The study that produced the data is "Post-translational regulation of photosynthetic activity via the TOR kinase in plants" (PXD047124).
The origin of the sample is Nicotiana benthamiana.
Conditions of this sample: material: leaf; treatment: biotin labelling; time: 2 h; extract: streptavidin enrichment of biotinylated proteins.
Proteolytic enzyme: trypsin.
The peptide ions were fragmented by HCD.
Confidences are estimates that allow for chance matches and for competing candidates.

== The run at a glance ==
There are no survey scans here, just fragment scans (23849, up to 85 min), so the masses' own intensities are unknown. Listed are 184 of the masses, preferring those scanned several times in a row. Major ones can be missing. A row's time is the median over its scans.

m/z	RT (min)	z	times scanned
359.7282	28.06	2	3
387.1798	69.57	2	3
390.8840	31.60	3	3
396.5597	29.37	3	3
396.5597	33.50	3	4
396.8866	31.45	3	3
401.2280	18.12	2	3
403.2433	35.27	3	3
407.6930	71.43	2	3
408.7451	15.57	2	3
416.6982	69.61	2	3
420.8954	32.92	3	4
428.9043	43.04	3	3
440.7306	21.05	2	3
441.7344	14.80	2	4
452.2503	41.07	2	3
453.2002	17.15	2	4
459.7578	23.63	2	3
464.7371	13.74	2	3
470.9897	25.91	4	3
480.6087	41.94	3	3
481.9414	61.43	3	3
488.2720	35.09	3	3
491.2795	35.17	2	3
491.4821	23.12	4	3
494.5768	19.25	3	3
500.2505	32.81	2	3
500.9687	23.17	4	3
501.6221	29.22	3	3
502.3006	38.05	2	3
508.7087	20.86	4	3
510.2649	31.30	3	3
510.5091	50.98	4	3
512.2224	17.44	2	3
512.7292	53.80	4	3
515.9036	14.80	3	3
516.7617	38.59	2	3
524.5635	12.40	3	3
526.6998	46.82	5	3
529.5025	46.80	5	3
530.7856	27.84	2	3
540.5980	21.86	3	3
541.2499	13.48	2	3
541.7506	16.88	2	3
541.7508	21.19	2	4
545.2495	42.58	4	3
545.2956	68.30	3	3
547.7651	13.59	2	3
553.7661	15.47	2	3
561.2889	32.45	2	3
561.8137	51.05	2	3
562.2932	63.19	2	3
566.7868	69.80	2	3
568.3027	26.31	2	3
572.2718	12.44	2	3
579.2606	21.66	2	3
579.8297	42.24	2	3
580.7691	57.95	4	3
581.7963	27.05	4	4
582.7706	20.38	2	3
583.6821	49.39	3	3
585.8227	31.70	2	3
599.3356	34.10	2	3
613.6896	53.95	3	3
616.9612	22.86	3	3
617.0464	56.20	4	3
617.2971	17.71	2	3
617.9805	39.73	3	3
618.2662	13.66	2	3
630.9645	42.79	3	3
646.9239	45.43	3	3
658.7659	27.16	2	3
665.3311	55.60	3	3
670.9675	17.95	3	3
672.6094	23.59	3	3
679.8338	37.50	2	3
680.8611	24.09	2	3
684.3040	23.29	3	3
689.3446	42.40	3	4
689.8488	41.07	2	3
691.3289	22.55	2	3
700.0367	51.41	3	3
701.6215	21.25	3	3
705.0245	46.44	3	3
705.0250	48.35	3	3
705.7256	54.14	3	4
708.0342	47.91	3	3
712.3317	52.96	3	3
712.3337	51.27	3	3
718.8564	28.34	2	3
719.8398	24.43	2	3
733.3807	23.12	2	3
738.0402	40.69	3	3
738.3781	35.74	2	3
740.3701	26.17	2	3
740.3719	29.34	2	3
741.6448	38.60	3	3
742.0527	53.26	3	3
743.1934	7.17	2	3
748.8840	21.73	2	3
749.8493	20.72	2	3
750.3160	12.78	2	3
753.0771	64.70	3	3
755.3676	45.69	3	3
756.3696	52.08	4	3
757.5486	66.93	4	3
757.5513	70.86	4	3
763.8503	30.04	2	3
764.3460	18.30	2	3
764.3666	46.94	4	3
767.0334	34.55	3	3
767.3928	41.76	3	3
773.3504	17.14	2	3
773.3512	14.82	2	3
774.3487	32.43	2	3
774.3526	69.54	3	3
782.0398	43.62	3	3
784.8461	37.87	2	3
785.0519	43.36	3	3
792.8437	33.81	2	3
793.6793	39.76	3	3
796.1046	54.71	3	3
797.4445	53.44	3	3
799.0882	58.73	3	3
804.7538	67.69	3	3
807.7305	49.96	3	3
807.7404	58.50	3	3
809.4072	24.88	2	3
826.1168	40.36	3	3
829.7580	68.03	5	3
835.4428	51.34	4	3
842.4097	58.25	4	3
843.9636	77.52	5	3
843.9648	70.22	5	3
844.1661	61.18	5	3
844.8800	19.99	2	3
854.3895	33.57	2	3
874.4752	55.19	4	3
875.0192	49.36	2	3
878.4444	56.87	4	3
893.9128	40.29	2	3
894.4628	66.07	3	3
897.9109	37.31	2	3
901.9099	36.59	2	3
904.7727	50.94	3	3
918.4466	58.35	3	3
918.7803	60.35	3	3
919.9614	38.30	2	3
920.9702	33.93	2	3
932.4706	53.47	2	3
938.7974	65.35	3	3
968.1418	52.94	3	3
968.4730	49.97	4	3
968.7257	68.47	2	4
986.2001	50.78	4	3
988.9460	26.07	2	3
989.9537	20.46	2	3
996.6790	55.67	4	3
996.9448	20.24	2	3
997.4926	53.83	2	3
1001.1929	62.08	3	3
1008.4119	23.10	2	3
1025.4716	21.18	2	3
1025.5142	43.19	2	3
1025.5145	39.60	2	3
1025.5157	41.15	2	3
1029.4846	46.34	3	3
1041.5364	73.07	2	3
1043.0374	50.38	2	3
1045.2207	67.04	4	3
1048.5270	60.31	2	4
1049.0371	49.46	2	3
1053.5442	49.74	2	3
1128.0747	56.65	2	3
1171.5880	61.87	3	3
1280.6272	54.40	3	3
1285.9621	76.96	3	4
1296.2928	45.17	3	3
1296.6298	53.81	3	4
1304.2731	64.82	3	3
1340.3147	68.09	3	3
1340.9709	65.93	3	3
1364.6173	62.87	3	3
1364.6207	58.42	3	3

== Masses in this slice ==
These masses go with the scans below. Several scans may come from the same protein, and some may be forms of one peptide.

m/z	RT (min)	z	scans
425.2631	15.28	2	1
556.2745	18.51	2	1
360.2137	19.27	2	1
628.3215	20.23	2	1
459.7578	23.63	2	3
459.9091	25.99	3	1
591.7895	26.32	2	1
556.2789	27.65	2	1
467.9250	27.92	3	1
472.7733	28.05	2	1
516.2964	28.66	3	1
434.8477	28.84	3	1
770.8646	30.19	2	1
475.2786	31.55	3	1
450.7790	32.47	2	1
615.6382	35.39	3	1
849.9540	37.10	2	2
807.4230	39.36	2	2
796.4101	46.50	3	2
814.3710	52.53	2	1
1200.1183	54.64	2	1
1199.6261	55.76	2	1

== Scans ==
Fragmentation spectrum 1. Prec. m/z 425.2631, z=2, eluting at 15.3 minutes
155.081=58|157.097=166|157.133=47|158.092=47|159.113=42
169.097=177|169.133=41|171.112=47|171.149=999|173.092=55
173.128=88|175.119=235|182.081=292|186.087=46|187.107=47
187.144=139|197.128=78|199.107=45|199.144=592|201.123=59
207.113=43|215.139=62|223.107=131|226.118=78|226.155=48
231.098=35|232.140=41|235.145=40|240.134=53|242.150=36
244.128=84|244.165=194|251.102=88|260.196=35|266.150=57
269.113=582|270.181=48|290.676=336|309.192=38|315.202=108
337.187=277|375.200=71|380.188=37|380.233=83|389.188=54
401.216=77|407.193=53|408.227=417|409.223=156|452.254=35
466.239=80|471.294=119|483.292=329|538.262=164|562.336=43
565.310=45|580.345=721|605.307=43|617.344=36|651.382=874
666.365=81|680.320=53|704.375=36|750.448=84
Matches:
  VVAPPAAPK: 99%
Source protein: 30S ribosomal protein S31, chloroplastic (LOC104229391, A0A1U7X1H6, Nicotiana sylvestris)
Fragment ions: int. AP 169.10 | int. VA 171.11 | a2 171.15 | b2 199.14 | y2-H2O 226.16 | int. PAA 240.13 | y5++ 242.15 | y2 244.17 | int. APP 266.15 | b3 270.18 | y6++ 290.68 | y3 315.20 | int. APPA 337.19 | y5 483.29 | y6 580.35 | y7 651.38 | y8 750.45

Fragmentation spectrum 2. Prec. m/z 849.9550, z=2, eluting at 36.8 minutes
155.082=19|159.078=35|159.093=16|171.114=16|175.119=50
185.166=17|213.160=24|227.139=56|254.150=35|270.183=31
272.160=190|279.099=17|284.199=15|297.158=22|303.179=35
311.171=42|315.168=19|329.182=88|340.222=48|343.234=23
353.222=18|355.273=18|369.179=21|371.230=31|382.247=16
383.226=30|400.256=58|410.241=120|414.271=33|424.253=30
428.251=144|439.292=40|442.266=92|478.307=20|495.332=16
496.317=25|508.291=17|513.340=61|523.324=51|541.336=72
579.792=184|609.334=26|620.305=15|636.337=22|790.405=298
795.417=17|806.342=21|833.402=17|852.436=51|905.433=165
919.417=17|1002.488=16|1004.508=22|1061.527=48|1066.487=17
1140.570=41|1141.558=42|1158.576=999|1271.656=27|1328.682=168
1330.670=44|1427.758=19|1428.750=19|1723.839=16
Matches:
  SALVGLPGVN[Deamidated]GLSTEQR: 99%
Source protein: Pleiotropic drug resistance protein 1 (PDR1, Q76CU2, Nicotiana tabacum)
Fragment ions: int. PG 155.08 | b2 159.08 | int. GL 171.11 | y1 175.12 | int. LV-CO 185.17 | int. LV 213.16 | b3-H2O 254.15 | int. LVG 270.18 | b3 272.16 | int. ALV 284.20 | y2 303.18 | a4 343.23 | b4-H2O 353.22 | int. PGVN[Deamidated] 369.18 | b4 371.23 | a5 400.26 | b5-H2O 410.24 | b5 428.25 | a6 513.34 | b6-H2O 523.32 | b6 541.34 | y11++ 579.79 | y5 620.31 | y12++ 636.34 | y7 790.41 | y8 905.43 | y9 1004.51 | y10 1061.53 | y11-H2O 1140.57 | y11-NH3 1141.56 | y11 1158.58 | y12 1271.66 | y13 1328.68 | y14 1427.76 | y14 13C 1428.75

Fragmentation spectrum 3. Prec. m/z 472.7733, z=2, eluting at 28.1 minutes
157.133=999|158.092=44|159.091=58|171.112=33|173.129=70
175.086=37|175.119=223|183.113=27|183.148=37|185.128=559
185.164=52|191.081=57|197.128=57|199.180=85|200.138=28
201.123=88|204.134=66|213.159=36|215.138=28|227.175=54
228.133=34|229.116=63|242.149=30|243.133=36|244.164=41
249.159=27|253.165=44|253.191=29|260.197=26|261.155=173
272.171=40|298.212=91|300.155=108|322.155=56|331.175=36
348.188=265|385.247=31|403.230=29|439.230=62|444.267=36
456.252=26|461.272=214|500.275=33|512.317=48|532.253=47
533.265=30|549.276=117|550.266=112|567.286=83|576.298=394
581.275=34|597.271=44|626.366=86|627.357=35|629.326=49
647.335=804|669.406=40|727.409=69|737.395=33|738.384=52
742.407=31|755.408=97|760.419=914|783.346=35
Matches:
  ALLADLSGGK: 99%
Source protein: Sucrose transport protein-like (LOC104227183, A0A1U7WK49, Nicotiana sylvestris)
Fragment ions: a2 157.13 | int. LS-CO 173.13 | int. LS-H2O 183.11 | b2 185.13 | int. LL-CO 199.18 | int. LS 201.12 | y2 204.13 | int. LL 227.18 | int. DL 229.12 | y3 261.16 | b3 298.21 | int. LAD 300.16 | y4 348.19 | y5 461.27 | y6 576.30 | y7-H2O 629.33 | y7 647.34 | y8-H2O 742.41 | y8 760.42

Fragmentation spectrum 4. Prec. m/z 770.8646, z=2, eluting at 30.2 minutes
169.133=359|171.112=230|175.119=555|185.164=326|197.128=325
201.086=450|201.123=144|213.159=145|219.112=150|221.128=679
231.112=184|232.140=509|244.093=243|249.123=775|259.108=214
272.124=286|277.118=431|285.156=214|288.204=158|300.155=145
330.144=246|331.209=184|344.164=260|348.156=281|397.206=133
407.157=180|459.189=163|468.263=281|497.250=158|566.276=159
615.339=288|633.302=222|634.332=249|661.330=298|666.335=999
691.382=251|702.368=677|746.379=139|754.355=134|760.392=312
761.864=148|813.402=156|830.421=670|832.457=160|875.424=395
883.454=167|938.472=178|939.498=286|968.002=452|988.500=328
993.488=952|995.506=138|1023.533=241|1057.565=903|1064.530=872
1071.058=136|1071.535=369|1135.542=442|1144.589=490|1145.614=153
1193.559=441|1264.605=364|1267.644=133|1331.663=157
Matches:
  EFAEAYQSFHVGR: 99%
Source protein: Pleiotropic drug resistance protein 1 (PDR1, Q76CU2, Nicotiana tabacum)
Fragment ions: y1 175.12 | int. AE 201.09 | int. FA 219.11 | y2 232.14 | a2 249.12 | b2-H2O 259.11 | int. AEA 272.12 | b2 277.12 | b3-H2O 330.14 | y3 331.21 | b3 348.16 | b4-H2O 459.19 | y4 468.26 | y8++ 497.25 | y5 615.34 | y6 702.37 | prec-H2O++ 761.86 | y7-NH3 813.40 | y7 830.42 | y8 993.49 | y9 1064.53 | y10 1193.56 | y11 1264.61

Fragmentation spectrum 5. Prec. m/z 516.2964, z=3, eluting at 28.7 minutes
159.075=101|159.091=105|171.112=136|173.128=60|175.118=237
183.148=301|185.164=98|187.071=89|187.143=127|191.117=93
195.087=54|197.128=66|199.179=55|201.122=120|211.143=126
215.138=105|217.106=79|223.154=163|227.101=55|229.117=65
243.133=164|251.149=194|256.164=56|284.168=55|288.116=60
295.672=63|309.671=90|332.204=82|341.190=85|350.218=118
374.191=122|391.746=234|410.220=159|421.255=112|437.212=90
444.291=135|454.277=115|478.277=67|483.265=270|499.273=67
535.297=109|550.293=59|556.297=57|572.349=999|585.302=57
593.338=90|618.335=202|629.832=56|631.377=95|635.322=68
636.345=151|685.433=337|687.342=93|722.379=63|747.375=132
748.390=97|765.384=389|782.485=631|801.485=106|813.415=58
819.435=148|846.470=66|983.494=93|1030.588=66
Matches:
  HIVAGGTEPLGAAVVR: 99%
Source protein: a variant or close relative of Pleiotropic drug resistance protein 1 (PDR1, Q76CU2, Nicotiana tabacum)
Fragment ions: int. GT 159.08 | int. VA 171.11 | y1 175.12 | int. PL-CO 183.15 | int. PL 211.14 | a2 223.15 | int. EP 227.10 | b2 251.15 | int. GTE 288.12 | b7-H2O++ 309.67 | b3-H2O 332.20 | b3 350.22 | b8-H2O++ 374.19 | y8++ 391.75 | b4 421.26 | y4 444.29 | b5 478.28 | b6 535.30 | y6 572.35 | b7-H2O 618.34 | b7 636.35 | y7 685.43 | b8-H2O 747.38 | b8 765.38 | y8 782.49

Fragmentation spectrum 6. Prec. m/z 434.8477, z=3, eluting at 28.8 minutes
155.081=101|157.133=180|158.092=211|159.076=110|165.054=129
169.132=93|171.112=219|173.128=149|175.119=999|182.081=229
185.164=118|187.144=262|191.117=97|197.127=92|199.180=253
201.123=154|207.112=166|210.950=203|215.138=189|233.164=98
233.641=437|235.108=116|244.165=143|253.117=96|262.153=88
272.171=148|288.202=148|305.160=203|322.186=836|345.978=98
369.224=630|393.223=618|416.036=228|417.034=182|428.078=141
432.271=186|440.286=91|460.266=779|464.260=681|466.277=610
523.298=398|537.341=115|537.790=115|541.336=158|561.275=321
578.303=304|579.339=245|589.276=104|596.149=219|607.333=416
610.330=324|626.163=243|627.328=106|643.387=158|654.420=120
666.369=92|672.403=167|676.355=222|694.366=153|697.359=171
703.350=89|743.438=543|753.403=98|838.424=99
Matches:
  GISAEDVNAAFR plus an iron(III) ion in place of three protons (+52.911 Da), site not determined: 90%
Source protein: Glyceraldehyde-3-phosphate dehydrogenase (LOC107796678, A0A1S4AE99, Nicotiana tabacum)
Fragment ions: y1-NH3 158.09 | b2 171.11 | y1 175.12 | y2-NH3 305.16 | y2 322.19 | y3 393.22 | y4 464.26 | y5-NH3 561.28 | y5 578.30 | b6 626.16

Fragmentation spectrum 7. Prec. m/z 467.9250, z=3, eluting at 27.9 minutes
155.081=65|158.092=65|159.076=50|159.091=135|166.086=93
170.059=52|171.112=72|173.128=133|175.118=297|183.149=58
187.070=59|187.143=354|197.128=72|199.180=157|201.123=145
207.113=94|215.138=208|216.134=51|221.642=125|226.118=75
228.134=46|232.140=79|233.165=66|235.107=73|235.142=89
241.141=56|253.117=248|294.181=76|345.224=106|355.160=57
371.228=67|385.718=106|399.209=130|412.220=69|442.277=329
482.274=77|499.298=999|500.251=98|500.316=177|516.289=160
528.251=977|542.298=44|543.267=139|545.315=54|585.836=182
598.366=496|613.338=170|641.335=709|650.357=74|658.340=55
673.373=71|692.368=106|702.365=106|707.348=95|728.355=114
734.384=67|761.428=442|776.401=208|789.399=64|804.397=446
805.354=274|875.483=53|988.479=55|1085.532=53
Matches:
  RGGQEIYVGPLGR: 99%
Source protein: Pleiotropic drug resistance protein 1 (PDR1, Q76CU2, Nicotiana tabacum)
Fragment ions: int. GP 155.08 | y1-NH3 158.09 | int. LG 171.11 | y1 175.12 | y4++ 221.64 | y2 232.14 | y3 345.22 | b4 399.21 | y4 442.28 | y5-NH3 482.27 | y5 499.30 | b5 528.25 | y6 598.37 | a6 613.34 | b6 641.34 | y7 761.43 | a7 776.40 | b7 804.40

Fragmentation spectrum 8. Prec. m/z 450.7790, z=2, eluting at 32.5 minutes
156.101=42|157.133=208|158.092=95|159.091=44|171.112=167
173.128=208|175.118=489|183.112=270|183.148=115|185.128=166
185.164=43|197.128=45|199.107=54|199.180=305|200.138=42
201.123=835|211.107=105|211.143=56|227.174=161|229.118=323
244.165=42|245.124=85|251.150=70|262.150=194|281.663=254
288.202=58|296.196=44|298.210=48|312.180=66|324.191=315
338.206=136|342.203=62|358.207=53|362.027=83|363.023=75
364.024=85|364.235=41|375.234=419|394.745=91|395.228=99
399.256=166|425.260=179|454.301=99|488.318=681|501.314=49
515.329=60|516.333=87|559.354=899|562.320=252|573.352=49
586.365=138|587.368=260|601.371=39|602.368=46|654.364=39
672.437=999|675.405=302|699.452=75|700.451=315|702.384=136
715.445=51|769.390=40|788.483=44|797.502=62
Matches:
  EVLALLSR: 99%
Source protein: valine--tRNA ligase (LOC104210778, A0A1U7V729, Nicotiana sylvestris)
Fragment ions: int. LA-CO 157.13 | y1-NH3 158.09 | y1 175.12 | int. LA 185.13 | int. LL-CO 199.18 | a2 201.12 | b2-H2O 211.11 | int. LL 227.17 | b2 229.12 | y2-NH3 245.12 | y2 262.15 | int. LAL 298.21 | b3-H2O 324.19 | b3 342.20 | y3-NH3 358.21 | y3 375.23 | b4-H2O 395.23 | y4 488.32 | y5 559.35 | y6 672.44

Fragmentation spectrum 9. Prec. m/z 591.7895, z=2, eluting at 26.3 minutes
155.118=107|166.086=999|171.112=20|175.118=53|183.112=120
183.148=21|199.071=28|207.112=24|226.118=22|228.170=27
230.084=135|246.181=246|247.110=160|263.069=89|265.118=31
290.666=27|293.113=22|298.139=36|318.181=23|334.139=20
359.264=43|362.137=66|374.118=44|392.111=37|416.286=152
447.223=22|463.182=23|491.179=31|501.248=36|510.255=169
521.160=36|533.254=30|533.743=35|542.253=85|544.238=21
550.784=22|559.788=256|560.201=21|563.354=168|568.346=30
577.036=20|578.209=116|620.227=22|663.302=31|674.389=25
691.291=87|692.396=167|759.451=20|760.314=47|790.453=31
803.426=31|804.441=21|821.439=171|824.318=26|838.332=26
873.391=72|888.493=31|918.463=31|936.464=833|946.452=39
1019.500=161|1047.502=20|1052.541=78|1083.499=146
Matches:
  VM[Oxidation]DEEFGIVK: 99%
Source protein: Glyceraldehyde-3-phosphate dehydrogenase (LOC107796678, A0A1S4AE99, Nicotiana tabacum)
Fragment ions: int. GI 171.11 | b2-CH4SO 183.11 | y2-H2O 228.17 | y2 246.18 | b2 247.11 | int. M[Oxidation]D 263.07 | b3-CH4SO 298.14 | int. FGI 318.18 | a3 334.14 | y3 359.26 | b3 362.14 | int. DEE 374.12 | int. M[Oxidation]DE 392.11 | y4 416.29 | int. EFGI 447.22 | a4 463.18 | b4 491.18 | y9-CH4SO++ 510.26 | y9-NH3++ 533.74 | y9++ 542.25 | prec-CH4SO++ 559.79 | y5 563.35 | b5 620.23 | y6-H2O 674.39 | y6 692.40 | b7-CH4SO 760.31 | y7-H2O 803.43 | y7 821.44 | b7 824.32 | b8-CH4SO 873.39 | y8 936.46 | y9-CH4SO 1019.50 | y9 1083.50

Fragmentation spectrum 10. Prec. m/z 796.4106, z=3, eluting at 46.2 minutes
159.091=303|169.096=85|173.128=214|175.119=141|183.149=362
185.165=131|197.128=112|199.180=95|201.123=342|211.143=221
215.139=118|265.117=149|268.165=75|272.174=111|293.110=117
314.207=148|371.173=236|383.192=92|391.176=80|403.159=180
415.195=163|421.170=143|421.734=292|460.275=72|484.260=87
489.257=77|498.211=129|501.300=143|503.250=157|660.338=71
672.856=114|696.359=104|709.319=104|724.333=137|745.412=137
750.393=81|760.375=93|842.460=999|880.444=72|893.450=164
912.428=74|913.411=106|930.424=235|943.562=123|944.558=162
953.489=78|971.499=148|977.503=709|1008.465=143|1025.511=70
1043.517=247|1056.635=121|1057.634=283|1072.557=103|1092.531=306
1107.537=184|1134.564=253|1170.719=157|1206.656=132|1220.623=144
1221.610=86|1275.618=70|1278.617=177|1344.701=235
Matches: no peptide assigned

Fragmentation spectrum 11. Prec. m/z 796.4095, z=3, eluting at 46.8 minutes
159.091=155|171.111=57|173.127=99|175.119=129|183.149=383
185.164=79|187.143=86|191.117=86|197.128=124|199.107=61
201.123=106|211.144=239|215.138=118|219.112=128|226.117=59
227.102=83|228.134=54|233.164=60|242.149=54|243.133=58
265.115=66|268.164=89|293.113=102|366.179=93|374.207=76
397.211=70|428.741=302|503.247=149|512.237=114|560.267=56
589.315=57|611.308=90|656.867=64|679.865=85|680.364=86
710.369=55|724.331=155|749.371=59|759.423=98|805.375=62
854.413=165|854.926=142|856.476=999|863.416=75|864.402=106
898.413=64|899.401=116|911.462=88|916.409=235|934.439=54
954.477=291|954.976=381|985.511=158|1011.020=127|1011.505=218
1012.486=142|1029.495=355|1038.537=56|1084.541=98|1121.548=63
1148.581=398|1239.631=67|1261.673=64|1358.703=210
Matches:
  ITAWNSDQLPIYEPGLEDVVK: 99%
Source protein: UDP-glucose 6-dehydrogenase (LOC104241122, A0A1U7Y6C2, Nicotiana sylvestris)
Fragment ions: W immonium 159.09 | int. GL 171.11 | y3++ 173.13 | int. LP-CO 183.15 | a2 187.14 | b2-H2O 197.13 | int. EP-CO 199.11 | int. LP 211.14 | b2 215.14 | int. EP 227.10 | int. QL 242.15 | int. LE 243.13 | int. YE-CO 265.12 | b3-H2O 268.16 | int. YE 293.11 | int. PIY 374.21 | y8++ 428.74 | int. PIYE 503.25 | y5 589.32 | y12++ 679.87 | y12++ 13C 680.36 | y7 759.42 | y8 856.48 | b8-H2O 898.41 | b8 916.41 | y9 985.51 | b9 1029.50 | y10 1148.58 | b11 1239.63 | y11 1261.67 | y12 1358.70

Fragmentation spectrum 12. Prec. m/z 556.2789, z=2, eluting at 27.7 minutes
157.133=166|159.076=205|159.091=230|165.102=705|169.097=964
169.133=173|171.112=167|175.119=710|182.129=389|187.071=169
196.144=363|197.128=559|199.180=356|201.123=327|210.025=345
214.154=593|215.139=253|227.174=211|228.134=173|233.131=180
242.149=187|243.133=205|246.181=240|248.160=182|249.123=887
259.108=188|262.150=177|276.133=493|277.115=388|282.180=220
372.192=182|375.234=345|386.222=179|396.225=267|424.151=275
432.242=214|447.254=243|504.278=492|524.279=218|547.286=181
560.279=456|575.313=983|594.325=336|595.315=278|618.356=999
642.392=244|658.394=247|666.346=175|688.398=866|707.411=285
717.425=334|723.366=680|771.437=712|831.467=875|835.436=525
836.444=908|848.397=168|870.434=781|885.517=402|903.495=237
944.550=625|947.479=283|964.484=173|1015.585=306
Matches:
  FEM[Oxidation]LAELSR: 99%
Source protein: Pleiotropic drug resistance protein 1 (PDR1, Q76CU2, Nicotiana tabacum)
Fragment ions: y1 175.12 | a2 249.12 | b2-H2O 259.11 | y2 262.15 | b2 277.12 | y3 375.23 | b3 424.15 | y4 504.28 | prec-CH4SO++ 524.28 | y5 575.31 | y6 688.40 | y7-CH4SO 771.44 | y7 835.44 | y8 964.48
Likely co-fragmented peptide: FQELFAQTK, charge 2, m/z 556.29; its peaks: y2 248.16 | b2 276.13 | y4 447.25 | y5 594.33 | y6 707.41 | y7 836.44

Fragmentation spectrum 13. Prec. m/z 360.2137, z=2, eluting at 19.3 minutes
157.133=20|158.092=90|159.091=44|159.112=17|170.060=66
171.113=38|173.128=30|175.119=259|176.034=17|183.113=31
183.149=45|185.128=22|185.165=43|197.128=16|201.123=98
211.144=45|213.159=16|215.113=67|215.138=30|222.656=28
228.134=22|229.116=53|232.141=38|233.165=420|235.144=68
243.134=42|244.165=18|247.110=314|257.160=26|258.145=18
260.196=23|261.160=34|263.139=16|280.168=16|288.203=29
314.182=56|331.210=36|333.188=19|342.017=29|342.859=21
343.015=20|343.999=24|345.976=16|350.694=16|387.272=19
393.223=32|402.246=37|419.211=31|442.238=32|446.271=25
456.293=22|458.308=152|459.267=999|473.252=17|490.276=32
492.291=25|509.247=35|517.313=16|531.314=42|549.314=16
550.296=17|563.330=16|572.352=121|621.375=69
Matches:
  FIGAVGR: 99%
Source protein: Pleiotropic drug resistance protein 1 (PDR1, Q76CU2, Nicotiana tabacum)
Fragment ions: y1-NH3 158.09 | int. IG 171.11 | y1 175.12 | y2-NH3 215.11 | int. GAV 228.13 | y2 232.14 | a2 233.17 | b2 261.16 | y3-NH3 314.18 | y3 331.21 | y4 402.25 | y5-NH3 442.24 | y5 459.27 | y6 572.35

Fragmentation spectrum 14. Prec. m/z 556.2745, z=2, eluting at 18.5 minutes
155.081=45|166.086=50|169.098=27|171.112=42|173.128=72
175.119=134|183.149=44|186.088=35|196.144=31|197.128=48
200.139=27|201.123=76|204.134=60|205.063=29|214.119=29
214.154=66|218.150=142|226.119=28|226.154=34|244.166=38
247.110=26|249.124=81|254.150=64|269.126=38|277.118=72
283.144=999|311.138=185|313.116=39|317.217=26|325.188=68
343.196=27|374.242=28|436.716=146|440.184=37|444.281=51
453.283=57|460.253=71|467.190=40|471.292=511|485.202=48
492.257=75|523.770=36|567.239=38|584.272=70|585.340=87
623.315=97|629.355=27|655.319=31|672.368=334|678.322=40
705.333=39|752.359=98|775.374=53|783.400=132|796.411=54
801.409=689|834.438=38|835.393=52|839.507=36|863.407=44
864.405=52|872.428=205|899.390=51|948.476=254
Matches:
  YFESNPGVAK: 99%
Source protein: Pleiotropic drug resistance protein 1 (PDR1, Q76CU2, Nicotiana tabacum)
Fragment ions: int. PG 155.08 | int. VA 171.11 | y2-H2O 200.14 | y2-NH3 201.12 | y2 218.15 | int. FE-CO 249.12 | int. PGV 254.15 | int. NPG 269.13 | int. FE 277.12 | a2 283.14 | b2 311.14 | y3 317.22 | int. PGVA 325.19 | y4 374.24 | b3 440.18 | y5 471.29 | y6 585.34 | y7 672.37 | y8-H2O 783.40 | y8 801.41 | y9 948.48

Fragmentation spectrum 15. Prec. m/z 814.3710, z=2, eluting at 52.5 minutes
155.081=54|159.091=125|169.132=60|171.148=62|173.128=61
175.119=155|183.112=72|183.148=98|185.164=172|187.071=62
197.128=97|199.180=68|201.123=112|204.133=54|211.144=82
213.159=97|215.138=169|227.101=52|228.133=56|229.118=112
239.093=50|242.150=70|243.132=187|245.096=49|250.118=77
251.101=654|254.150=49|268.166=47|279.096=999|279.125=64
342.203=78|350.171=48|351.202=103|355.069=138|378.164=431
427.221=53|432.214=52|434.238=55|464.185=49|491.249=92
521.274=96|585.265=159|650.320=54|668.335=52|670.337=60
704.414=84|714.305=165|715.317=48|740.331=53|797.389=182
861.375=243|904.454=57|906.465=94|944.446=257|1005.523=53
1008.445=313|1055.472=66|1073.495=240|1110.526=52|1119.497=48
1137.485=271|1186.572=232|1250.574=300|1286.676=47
Matches:
  DYVLEFFESM[Oxidation]GFK: 99%
Source protein: a variant or close relative of Pleiotropic drug resistance protein 1 (PDR1, Q76CU2, Nicotiana tabacum)
Fragment ions: int. VL-CO 185.16 | int. VL 213.16 | int. LE-CO 215.14 | int. LE 243.13 | a2 251.10 | b2 279.10 | int. VLE 342.20 | a3 350.17 | y3 351.20 | b3 378.16 | y4-CH4SO 434.24 | b4 491.25 | y5 585.27 | y6 714.31 | y7 861.38 | y8-CH4SO 944.45 | y8 1008.45 | y9-CH4SO 1073.50 | y9 1137.49 | y10-CH4SO 1186.57 | y10 1250.57

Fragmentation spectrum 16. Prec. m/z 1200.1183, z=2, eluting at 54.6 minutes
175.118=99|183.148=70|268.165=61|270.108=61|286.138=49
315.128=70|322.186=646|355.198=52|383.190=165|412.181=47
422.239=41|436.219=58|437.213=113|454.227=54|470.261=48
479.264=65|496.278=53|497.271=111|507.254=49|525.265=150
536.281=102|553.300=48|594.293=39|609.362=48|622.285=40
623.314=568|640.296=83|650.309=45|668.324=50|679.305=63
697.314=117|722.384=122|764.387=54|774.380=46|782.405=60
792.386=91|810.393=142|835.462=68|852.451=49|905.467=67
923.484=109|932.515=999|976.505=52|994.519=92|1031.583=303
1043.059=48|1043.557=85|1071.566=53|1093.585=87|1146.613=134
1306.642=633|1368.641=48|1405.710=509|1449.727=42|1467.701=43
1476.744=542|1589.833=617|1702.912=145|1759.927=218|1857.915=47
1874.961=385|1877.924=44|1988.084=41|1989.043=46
Matches:
  AADGPLN[Deamidated]GILAVC[Carbamidomethyl]DVPLVSVDFR: 99%
Source protein: Glyceraldehyde-3-phosphate dehydrogenase (LOC107796678, A0A1S4AE99, Nicotiana tabacum)
Fragment ions: y1 175.12 | int. GPL 268.17 | int. DGP 270.11 | int. LN[Deamidated]G 286.14 | b4 315.13 | y2 322.19 | int. DGPL 383.19 | b5 412.18 | y3 437.21 | int. PLN[Deamidated]GI 496.28 | a6 497.27 | b6-H2O 507.25 | b6 525.27 | y4 536.28 | int. PLN[Deamidated]GIL 609.36 | b7-H2O 622.29 | y5 623.31 | b7 640.30 | b8-H2O 679.31 | b8 697.31 | y6 722.38 | a9 782.41 | b9-H2O 792.39 | b9 810.39 | y7 835.46 | b10-H2O 905.47 | b10 923.48 | y8 932.52 | b11-H2O 976.51 | b11 994.52 | y9 1031.58 | y19++ 1043.06 | y19++ 13C 1043.56 | y20++ 1071.57 | b12 1093.59 | y10 1146.61 | y11 1306.64 | b14 1368.64 | y12 1405.71 | b15 1467.70 | y13 1476.74 | y14 1589.83 | y15 1702.91 | y16 1759.93 | y17-NH3 1857.92 | y17 1874.96

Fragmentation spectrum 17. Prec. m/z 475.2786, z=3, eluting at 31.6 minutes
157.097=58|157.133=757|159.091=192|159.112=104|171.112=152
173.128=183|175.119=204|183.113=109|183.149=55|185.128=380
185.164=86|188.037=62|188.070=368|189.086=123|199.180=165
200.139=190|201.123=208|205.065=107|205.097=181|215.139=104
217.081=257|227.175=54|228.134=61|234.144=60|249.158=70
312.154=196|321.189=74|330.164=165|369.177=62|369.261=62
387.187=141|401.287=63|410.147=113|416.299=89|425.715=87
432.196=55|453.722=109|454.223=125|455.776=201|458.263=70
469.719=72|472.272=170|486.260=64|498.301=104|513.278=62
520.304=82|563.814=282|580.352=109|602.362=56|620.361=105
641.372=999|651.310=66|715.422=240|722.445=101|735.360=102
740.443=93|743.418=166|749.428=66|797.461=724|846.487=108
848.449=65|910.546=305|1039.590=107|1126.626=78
Matches:
  ALISELGVPRPGSK: 99%
Source protein: Pleiotropic drug resistance protein 1 (PDR1, Q76CU2, Nicotiana tabacum)
Fragment ions: int. GV 157.10 | a2 157.13 | int. LG 171.11 | int. IS-CO 173.13 | int. IS-H2O 183.11 | b2 185.13 | int. SE-CO 189.09 | int. LI-CO 199.18 | int. IS 201.12 | int. SE 217.08 | int. LI 227.18 | y2 234.14 | int. ISE-H2O 312.15 | y6++ 321.19 | int. ISE 330.16 | int. SELG 387.19 | y9++ 455.78 | y11++ 563.81 | y12++ 620.36 | y6 641.37 | y7 740.44 | y8 797.46 | y9 910.55 | y10 1039.59 | y11 1126.63

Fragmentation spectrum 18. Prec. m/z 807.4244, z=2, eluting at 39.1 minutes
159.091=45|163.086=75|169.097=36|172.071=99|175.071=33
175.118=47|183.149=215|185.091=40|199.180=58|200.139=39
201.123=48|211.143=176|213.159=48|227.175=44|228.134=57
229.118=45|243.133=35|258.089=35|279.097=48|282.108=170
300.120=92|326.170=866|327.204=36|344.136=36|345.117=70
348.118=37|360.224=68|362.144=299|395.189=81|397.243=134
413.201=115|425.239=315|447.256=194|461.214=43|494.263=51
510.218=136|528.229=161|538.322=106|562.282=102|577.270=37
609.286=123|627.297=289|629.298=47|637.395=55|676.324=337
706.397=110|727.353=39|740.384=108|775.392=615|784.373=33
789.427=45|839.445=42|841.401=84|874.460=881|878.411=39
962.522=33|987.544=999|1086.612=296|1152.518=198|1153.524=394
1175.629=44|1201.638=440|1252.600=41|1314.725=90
Matches:
  DSPLDVIVVNDSGGVK: 99%
Source protein: Glyceraldehyde-3-phosphate dehydrogenase (LOC107796678, A0A1S4AE99, Nicotiana tabacum)
Fragment ions: a2 175.07 | int. PL-CO 183.15 | int. SP 185.09 | int. LD-CO 201.12 | int. PL 211.14 | int. VI 213.16 | int. LD 229.12 | b3-H2O 282.11 | b3 300.12 | int. PLD 326.17 | y4 360.22 | b4-H2O 395.19 | b4 413.20 | int. PLDV 425.24 | y5 447.26 | b5-H2O 510.22 | b5 528.23 | int. PLDVI 538.32 | y6 562.28 | b6-H2O 609.29 | b6 627.30 | int. PLDVIV 637.40 | y7 676.32 | y14++ 706.40 | b7 740.38 | y8 775.39 | b8 839.45 | y9 874.46 | y10 987.54 | y11 1086.61 | y12 1201.64 | y13 1314.73

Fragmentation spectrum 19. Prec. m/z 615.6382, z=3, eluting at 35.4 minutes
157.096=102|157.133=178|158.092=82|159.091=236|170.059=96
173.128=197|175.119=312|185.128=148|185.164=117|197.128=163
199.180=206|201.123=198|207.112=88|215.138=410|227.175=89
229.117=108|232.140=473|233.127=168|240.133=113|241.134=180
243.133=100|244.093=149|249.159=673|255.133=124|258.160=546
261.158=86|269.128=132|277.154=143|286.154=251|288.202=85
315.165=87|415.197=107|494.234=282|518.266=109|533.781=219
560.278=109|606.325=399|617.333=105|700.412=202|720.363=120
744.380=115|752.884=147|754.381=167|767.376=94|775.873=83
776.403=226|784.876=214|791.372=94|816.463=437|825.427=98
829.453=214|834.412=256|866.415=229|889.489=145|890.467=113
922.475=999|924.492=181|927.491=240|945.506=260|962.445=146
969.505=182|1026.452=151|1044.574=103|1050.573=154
Matches:
  IYENM[Oxidation]QKPAFIFDGR: 99%
Source protein: a variant or close relative of UDP-glucose 6-dehydrogenase (LOC104241122, A0A1U7Y6C2, Nicotiana sylvestris)
Fragment ions: y1-NH3 158.09 | y1 175.12 | y2 232.14 | a2 249.16 | b2 277.15 | y4 494.23 | y12++ 720.36 | y13-CH4SO++ 752.88 | y6 754.38 | y13-H2O++ 775.87 | y13++ 784.88 | y7 825.43 | y14-CH4SO++ 834.41 | y14++ 866.42 | y8 922.48 | y9 1050.57

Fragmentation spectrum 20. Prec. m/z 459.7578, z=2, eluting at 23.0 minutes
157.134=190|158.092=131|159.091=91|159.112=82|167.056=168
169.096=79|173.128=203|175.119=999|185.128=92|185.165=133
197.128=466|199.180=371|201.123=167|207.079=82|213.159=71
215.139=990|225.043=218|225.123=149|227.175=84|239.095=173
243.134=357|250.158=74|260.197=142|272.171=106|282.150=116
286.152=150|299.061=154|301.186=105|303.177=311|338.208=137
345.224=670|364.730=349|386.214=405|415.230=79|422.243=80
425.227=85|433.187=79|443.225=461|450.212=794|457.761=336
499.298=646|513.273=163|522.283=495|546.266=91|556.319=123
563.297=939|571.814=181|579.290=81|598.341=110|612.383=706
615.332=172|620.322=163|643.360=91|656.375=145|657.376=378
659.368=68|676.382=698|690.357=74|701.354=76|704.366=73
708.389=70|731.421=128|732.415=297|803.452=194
Matches:
  ELLLM[Oxidation]QR: 99%
Source protein: a variant or close relative of Pleiotropic drug resistance protein 1 (PDR1, Q76CU2, Nicotiana tabacum)
Fragment ions: y1-NH3 158.09 | y1 175.12 | a2 215.14 | b2-H2O 225.12 | b2 243.13 | y4++ 282.15 | y2-NH3 286.15 | y2 303.18 | b3-H2O 338.21 | y3-CH4SO 386.21 | y3-NH3 433.19 | y3 450.21 | y4-CH4SO 499.30 | y4-NH3 546.27 | y4 563.30 | y5-CH4SO 612.38 | y5 676.38

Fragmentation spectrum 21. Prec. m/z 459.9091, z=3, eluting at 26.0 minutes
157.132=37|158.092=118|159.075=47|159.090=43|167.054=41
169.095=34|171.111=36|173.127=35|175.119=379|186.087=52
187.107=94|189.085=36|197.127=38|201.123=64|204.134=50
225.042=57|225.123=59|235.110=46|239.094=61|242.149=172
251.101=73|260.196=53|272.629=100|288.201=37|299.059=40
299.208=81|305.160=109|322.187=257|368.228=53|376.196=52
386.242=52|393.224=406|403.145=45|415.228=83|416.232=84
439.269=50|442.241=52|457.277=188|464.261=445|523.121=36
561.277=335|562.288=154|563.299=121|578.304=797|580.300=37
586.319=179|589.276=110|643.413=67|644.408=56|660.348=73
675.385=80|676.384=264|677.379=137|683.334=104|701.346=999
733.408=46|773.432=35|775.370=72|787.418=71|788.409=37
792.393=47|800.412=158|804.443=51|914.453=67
Compared with scan 6, the neutral mass is about 75.18 Da heavier. Shared peaks include scan 6's y1, y2, y3, y4 and y5. Moved by the same mass: scan 6's b6 to 701.35 (b7 here).
Matches:
  KGISAEDVNAAFR: 99%
Source protein: Glyceraldehyde-3-phosphate dehydrogenase (LOC107796678, A0A1S4AE99, Nicotiana tabacum)
Fragment ions: y1-NH3 158.09 | int. SA 159.08 | b2-NH3 169.10 | int. GI 171.11 | int. IS-CO 173.13 | y1 175.12 | int. NA 186.09 | int. IS 201.12 | b3 299.21 | y2-NH3 305.16 | y2 322.19 | b4-H2O 368.23 | y3-NH3 376.20 | b4 386.24 | y3 393.22 | int. SAED 403.15 | b5-H2O 439.27 | b5 457.28 | y4 464.26 | y5-NH3 561.28 | y5 578.30 | b6 586.32 | y6-NH3 660.35 | y6 677.38 | b7-H2O 683.33 | b7 701.35 | y7-NH3 775.37 | y7 792.39 | b8 800.41 | b9 914.45

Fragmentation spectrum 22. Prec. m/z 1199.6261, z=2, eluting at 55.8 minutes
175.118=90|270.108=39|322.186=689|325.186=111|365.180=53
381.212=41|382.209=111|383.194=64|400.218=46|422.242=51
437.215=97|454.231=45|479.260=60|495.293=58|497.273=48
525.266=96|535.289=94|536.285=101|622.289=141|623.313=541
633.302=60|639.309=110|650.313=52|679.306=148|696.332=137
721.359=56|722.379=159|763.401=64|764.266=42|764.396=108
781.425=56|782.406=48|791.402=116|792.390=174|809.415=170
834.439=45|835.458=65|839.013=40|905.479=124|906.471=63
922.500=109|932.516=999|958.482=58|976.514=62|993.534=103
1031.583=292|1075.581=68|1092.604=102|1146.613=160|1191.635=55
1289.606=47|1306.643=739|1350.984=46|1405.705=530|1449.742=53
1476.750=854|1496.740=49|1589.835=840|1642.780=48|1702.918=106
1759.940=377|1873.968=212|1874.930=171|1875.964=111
Against scan 16, this peptide measures about 0.98 Da lighter. Shared peaks include scan 16's y9, y10, y11, y12, y13, y14, y15 and y16. Shifted by that mass: scan 16's b7 to 639.31, b8 to 696.33, b9 to 809.42, b10 to 922.50, b11 to 993.53.
Matches:
  AADGPLNGILAVC[Carbamidomethyl]DVPLVSVDFR: 99%
Source protein: Glyceraldehyde-3-phosphate dehydrogenase (LOC107796678, A0A1S4AE99, Nicotiana tabacum)
Fragment ions: y1 175.12 | int. DGP 270.11 | y2 322.19 | int. PLN 325.19 | int. GPLN 382.21 | int. DGPL 383.19 | y3 437.22 | int. PLNGI 495.29 | a6 497.27 | b6 525.27 | y4 536.29 | b7-NH3 622.29 | y5 623.31 | b7 639.31 | b8-NH3 679.31 | b8 696.33 | y6 722.38 | b9-H2O 791.40 | b9-NH3 792.39 | b9 809.42 | y7 835.46 | b10-NH3 905.48 | b10 922.50 | y8 932.52 | b11-NH3 976.51 | b11 993.53 | y9 1031.58 | b12-NH3 1075.58 | b12 1092.60 | y10 1146.61 | y11-NH3 1289.61 | y11 1306.64 | y12 1405.71 | y13 1476.75 | y14 1589.84 | y15 1702.92 | y16 1759.94 | y17 1873.97

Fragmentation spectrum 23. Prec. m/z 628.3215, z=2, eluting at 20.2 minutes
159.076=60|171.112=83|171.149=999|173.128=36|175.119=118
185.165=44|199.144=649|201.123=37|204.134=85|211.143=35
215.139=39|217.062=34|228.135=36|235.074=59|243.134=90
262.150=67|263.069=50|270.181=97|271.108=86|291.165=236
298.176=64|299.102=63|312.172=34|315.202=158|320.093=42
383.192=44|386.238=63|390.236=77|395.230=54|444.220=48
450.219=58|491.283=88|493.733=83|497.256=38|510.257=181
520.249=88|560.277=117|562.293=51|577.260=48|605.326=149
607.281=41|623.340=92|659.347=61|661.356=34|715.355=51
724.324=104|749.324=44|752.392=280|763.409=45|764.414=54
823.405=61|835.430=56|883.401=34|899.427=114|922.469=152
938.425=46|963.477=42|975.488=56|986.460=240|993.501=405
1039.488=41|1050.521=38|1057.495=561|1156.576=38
Matches:
  VVASM[Oxidation]FNTVSGK: 99%
Source protein: UDP-glucose 6-dehydrogenase (LOC104241122, A0A1U7Y6C2, Nicotiana sylvestris)
Fragment ions: int. AS 159.08 | int. VA 171.11 | a2 171.15 | int. TV-CO 173.13 | b2 199.14 | int. TV 201.12 | y2 204.13 | int. SM[Oxidation]-H2O 217.06 | int. SM[Oxidation] 235.07 | b3 270.18 | y3 291.17 | y4 390.24 | y8++ 450.22 | y5 491.28 | y9++ 493.73 | y10-H2O++ 520.25 | y6 605.33 | y7 752.39 | y8-CH4SO 835.43 | y8 899.43 | y9 986.46 | y10-CH4SO 993.50 | y10-H2O 1039.49 | y10 1057.50 | y11 1156.58

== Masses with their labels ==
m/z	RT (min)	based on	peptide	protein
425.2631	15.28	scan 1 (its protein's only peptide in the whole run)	VVAPPAAPK	30S ribosomal protein S31, chloroplastic (A0A1U7X1H6) (rests on one peptide)
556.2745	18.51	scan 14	YFESNPGVAK	PDR1
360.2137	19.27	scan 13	FIGAVGR	PDR1
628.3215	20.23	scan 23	VVASM[Oxidation]FNTVSGK	UDP-glucose 6-dehydrogenase (A0A1U7Y6C2)
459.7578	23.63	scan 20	ELLLM[Oxidation]QR	a variant or close relative of PDR1
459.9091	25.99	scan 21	KGISAEDVNAAFR	Glyceraldehyde-3-phosphate dehydrogenase (A0A1S4AE99)
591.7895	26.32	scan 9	VM[Oxidation]DEEFGIVK	Glyceraldehyde-3-phosphate dehydrogenase (A0A1S4AE99)
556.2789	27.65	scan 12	FEM[Oxidation]LAELSR	PDR1
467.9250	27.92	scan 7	RGGQEIYVGPLGR	PDR1
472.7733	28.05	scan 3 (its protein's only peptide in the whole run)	ALLADLSGGK	Sucrose transport protein-like (A0A1U7WK49) (rests on one peptide)
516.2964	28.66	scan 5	HIVAGGTEPLGAAVVR	a variant or close relative of PDR1
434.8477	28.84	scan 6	GISAEDVNAAFR plus an iron(III) ion in place of three protons (+52.911 Da), site not determined	Glyceraldehyde-3-phosphate dehydrogenase (A0A1S4AE99)
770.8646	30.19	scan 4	EFAEAYQSFHVGR	PDR1
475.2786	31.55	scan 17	ALISELGVPRPGSK	PDR1
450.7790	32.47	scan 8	EVLALLSR	valine--tRNA ligase (A0A1U7V729)
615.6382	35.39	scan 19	IYENM[Oxidation]QKPAFIFDGR	a variant or close relative of UDP-glucose 6-dehydrogenase (A0A1U7Y6C2)
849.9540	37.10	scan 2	SALVGLPGVN[Deamidated]GLSTEQR	PDR1
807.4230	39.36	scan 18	DSPLDVIVVNDSGGVK	Glyceraldehyde-3-phosphate dehydrogenase (A0A1S4AE99)
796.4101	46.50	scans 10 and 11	ITAWNSDQLPIYEPGLEDVVK	UDP-glucose 6-dehydrogenase (A0A1U7Y6C2)
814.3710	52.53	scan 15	DYVLEFFESM[Oxidation]GFK	a variant or close relative of PDR1
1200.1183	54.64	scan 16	AADGPLN[Deamidated]GILAVC[Carbamidomethyl]DVPLVSVDFR	Glyceraldehyde-3-phosphate dehydrogenase (A0A1S4AE99)
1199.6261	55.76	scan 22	AADGPLNGILAVC[Carbamidomethyl]DVPLVSVDFR	Glyceraldehyde-3-phosphate dehydrogenase (A0A1S4AE99)

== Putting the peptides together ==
- Scans 2, 4, 5, 7, 12, 13, 14, 15, 17 and 20: 10 peptides of Pleiotropic drug resistance protein 1 (PDR1, Q76CU2, Nicotiana tabacum) or of its close relatives.
- Scans 6, 9, 16, 18, 21 and 22: 5 peptides of Glyceraldehyde-3-phosphate dehydrogenase (LOC107796678, A0A1S4AE99, Nicotiana tabacum). These scans cover residues 107-122, 248-257, 336-348 and 350-372 of its 449 residues.
- Scans 11, 19 and 23: 3 peptides of UDP-glucose 6-dehydrogenase (LOC104241122, A0A1U7Y6C2, Nicotiana sylvestris) or of its close relatives.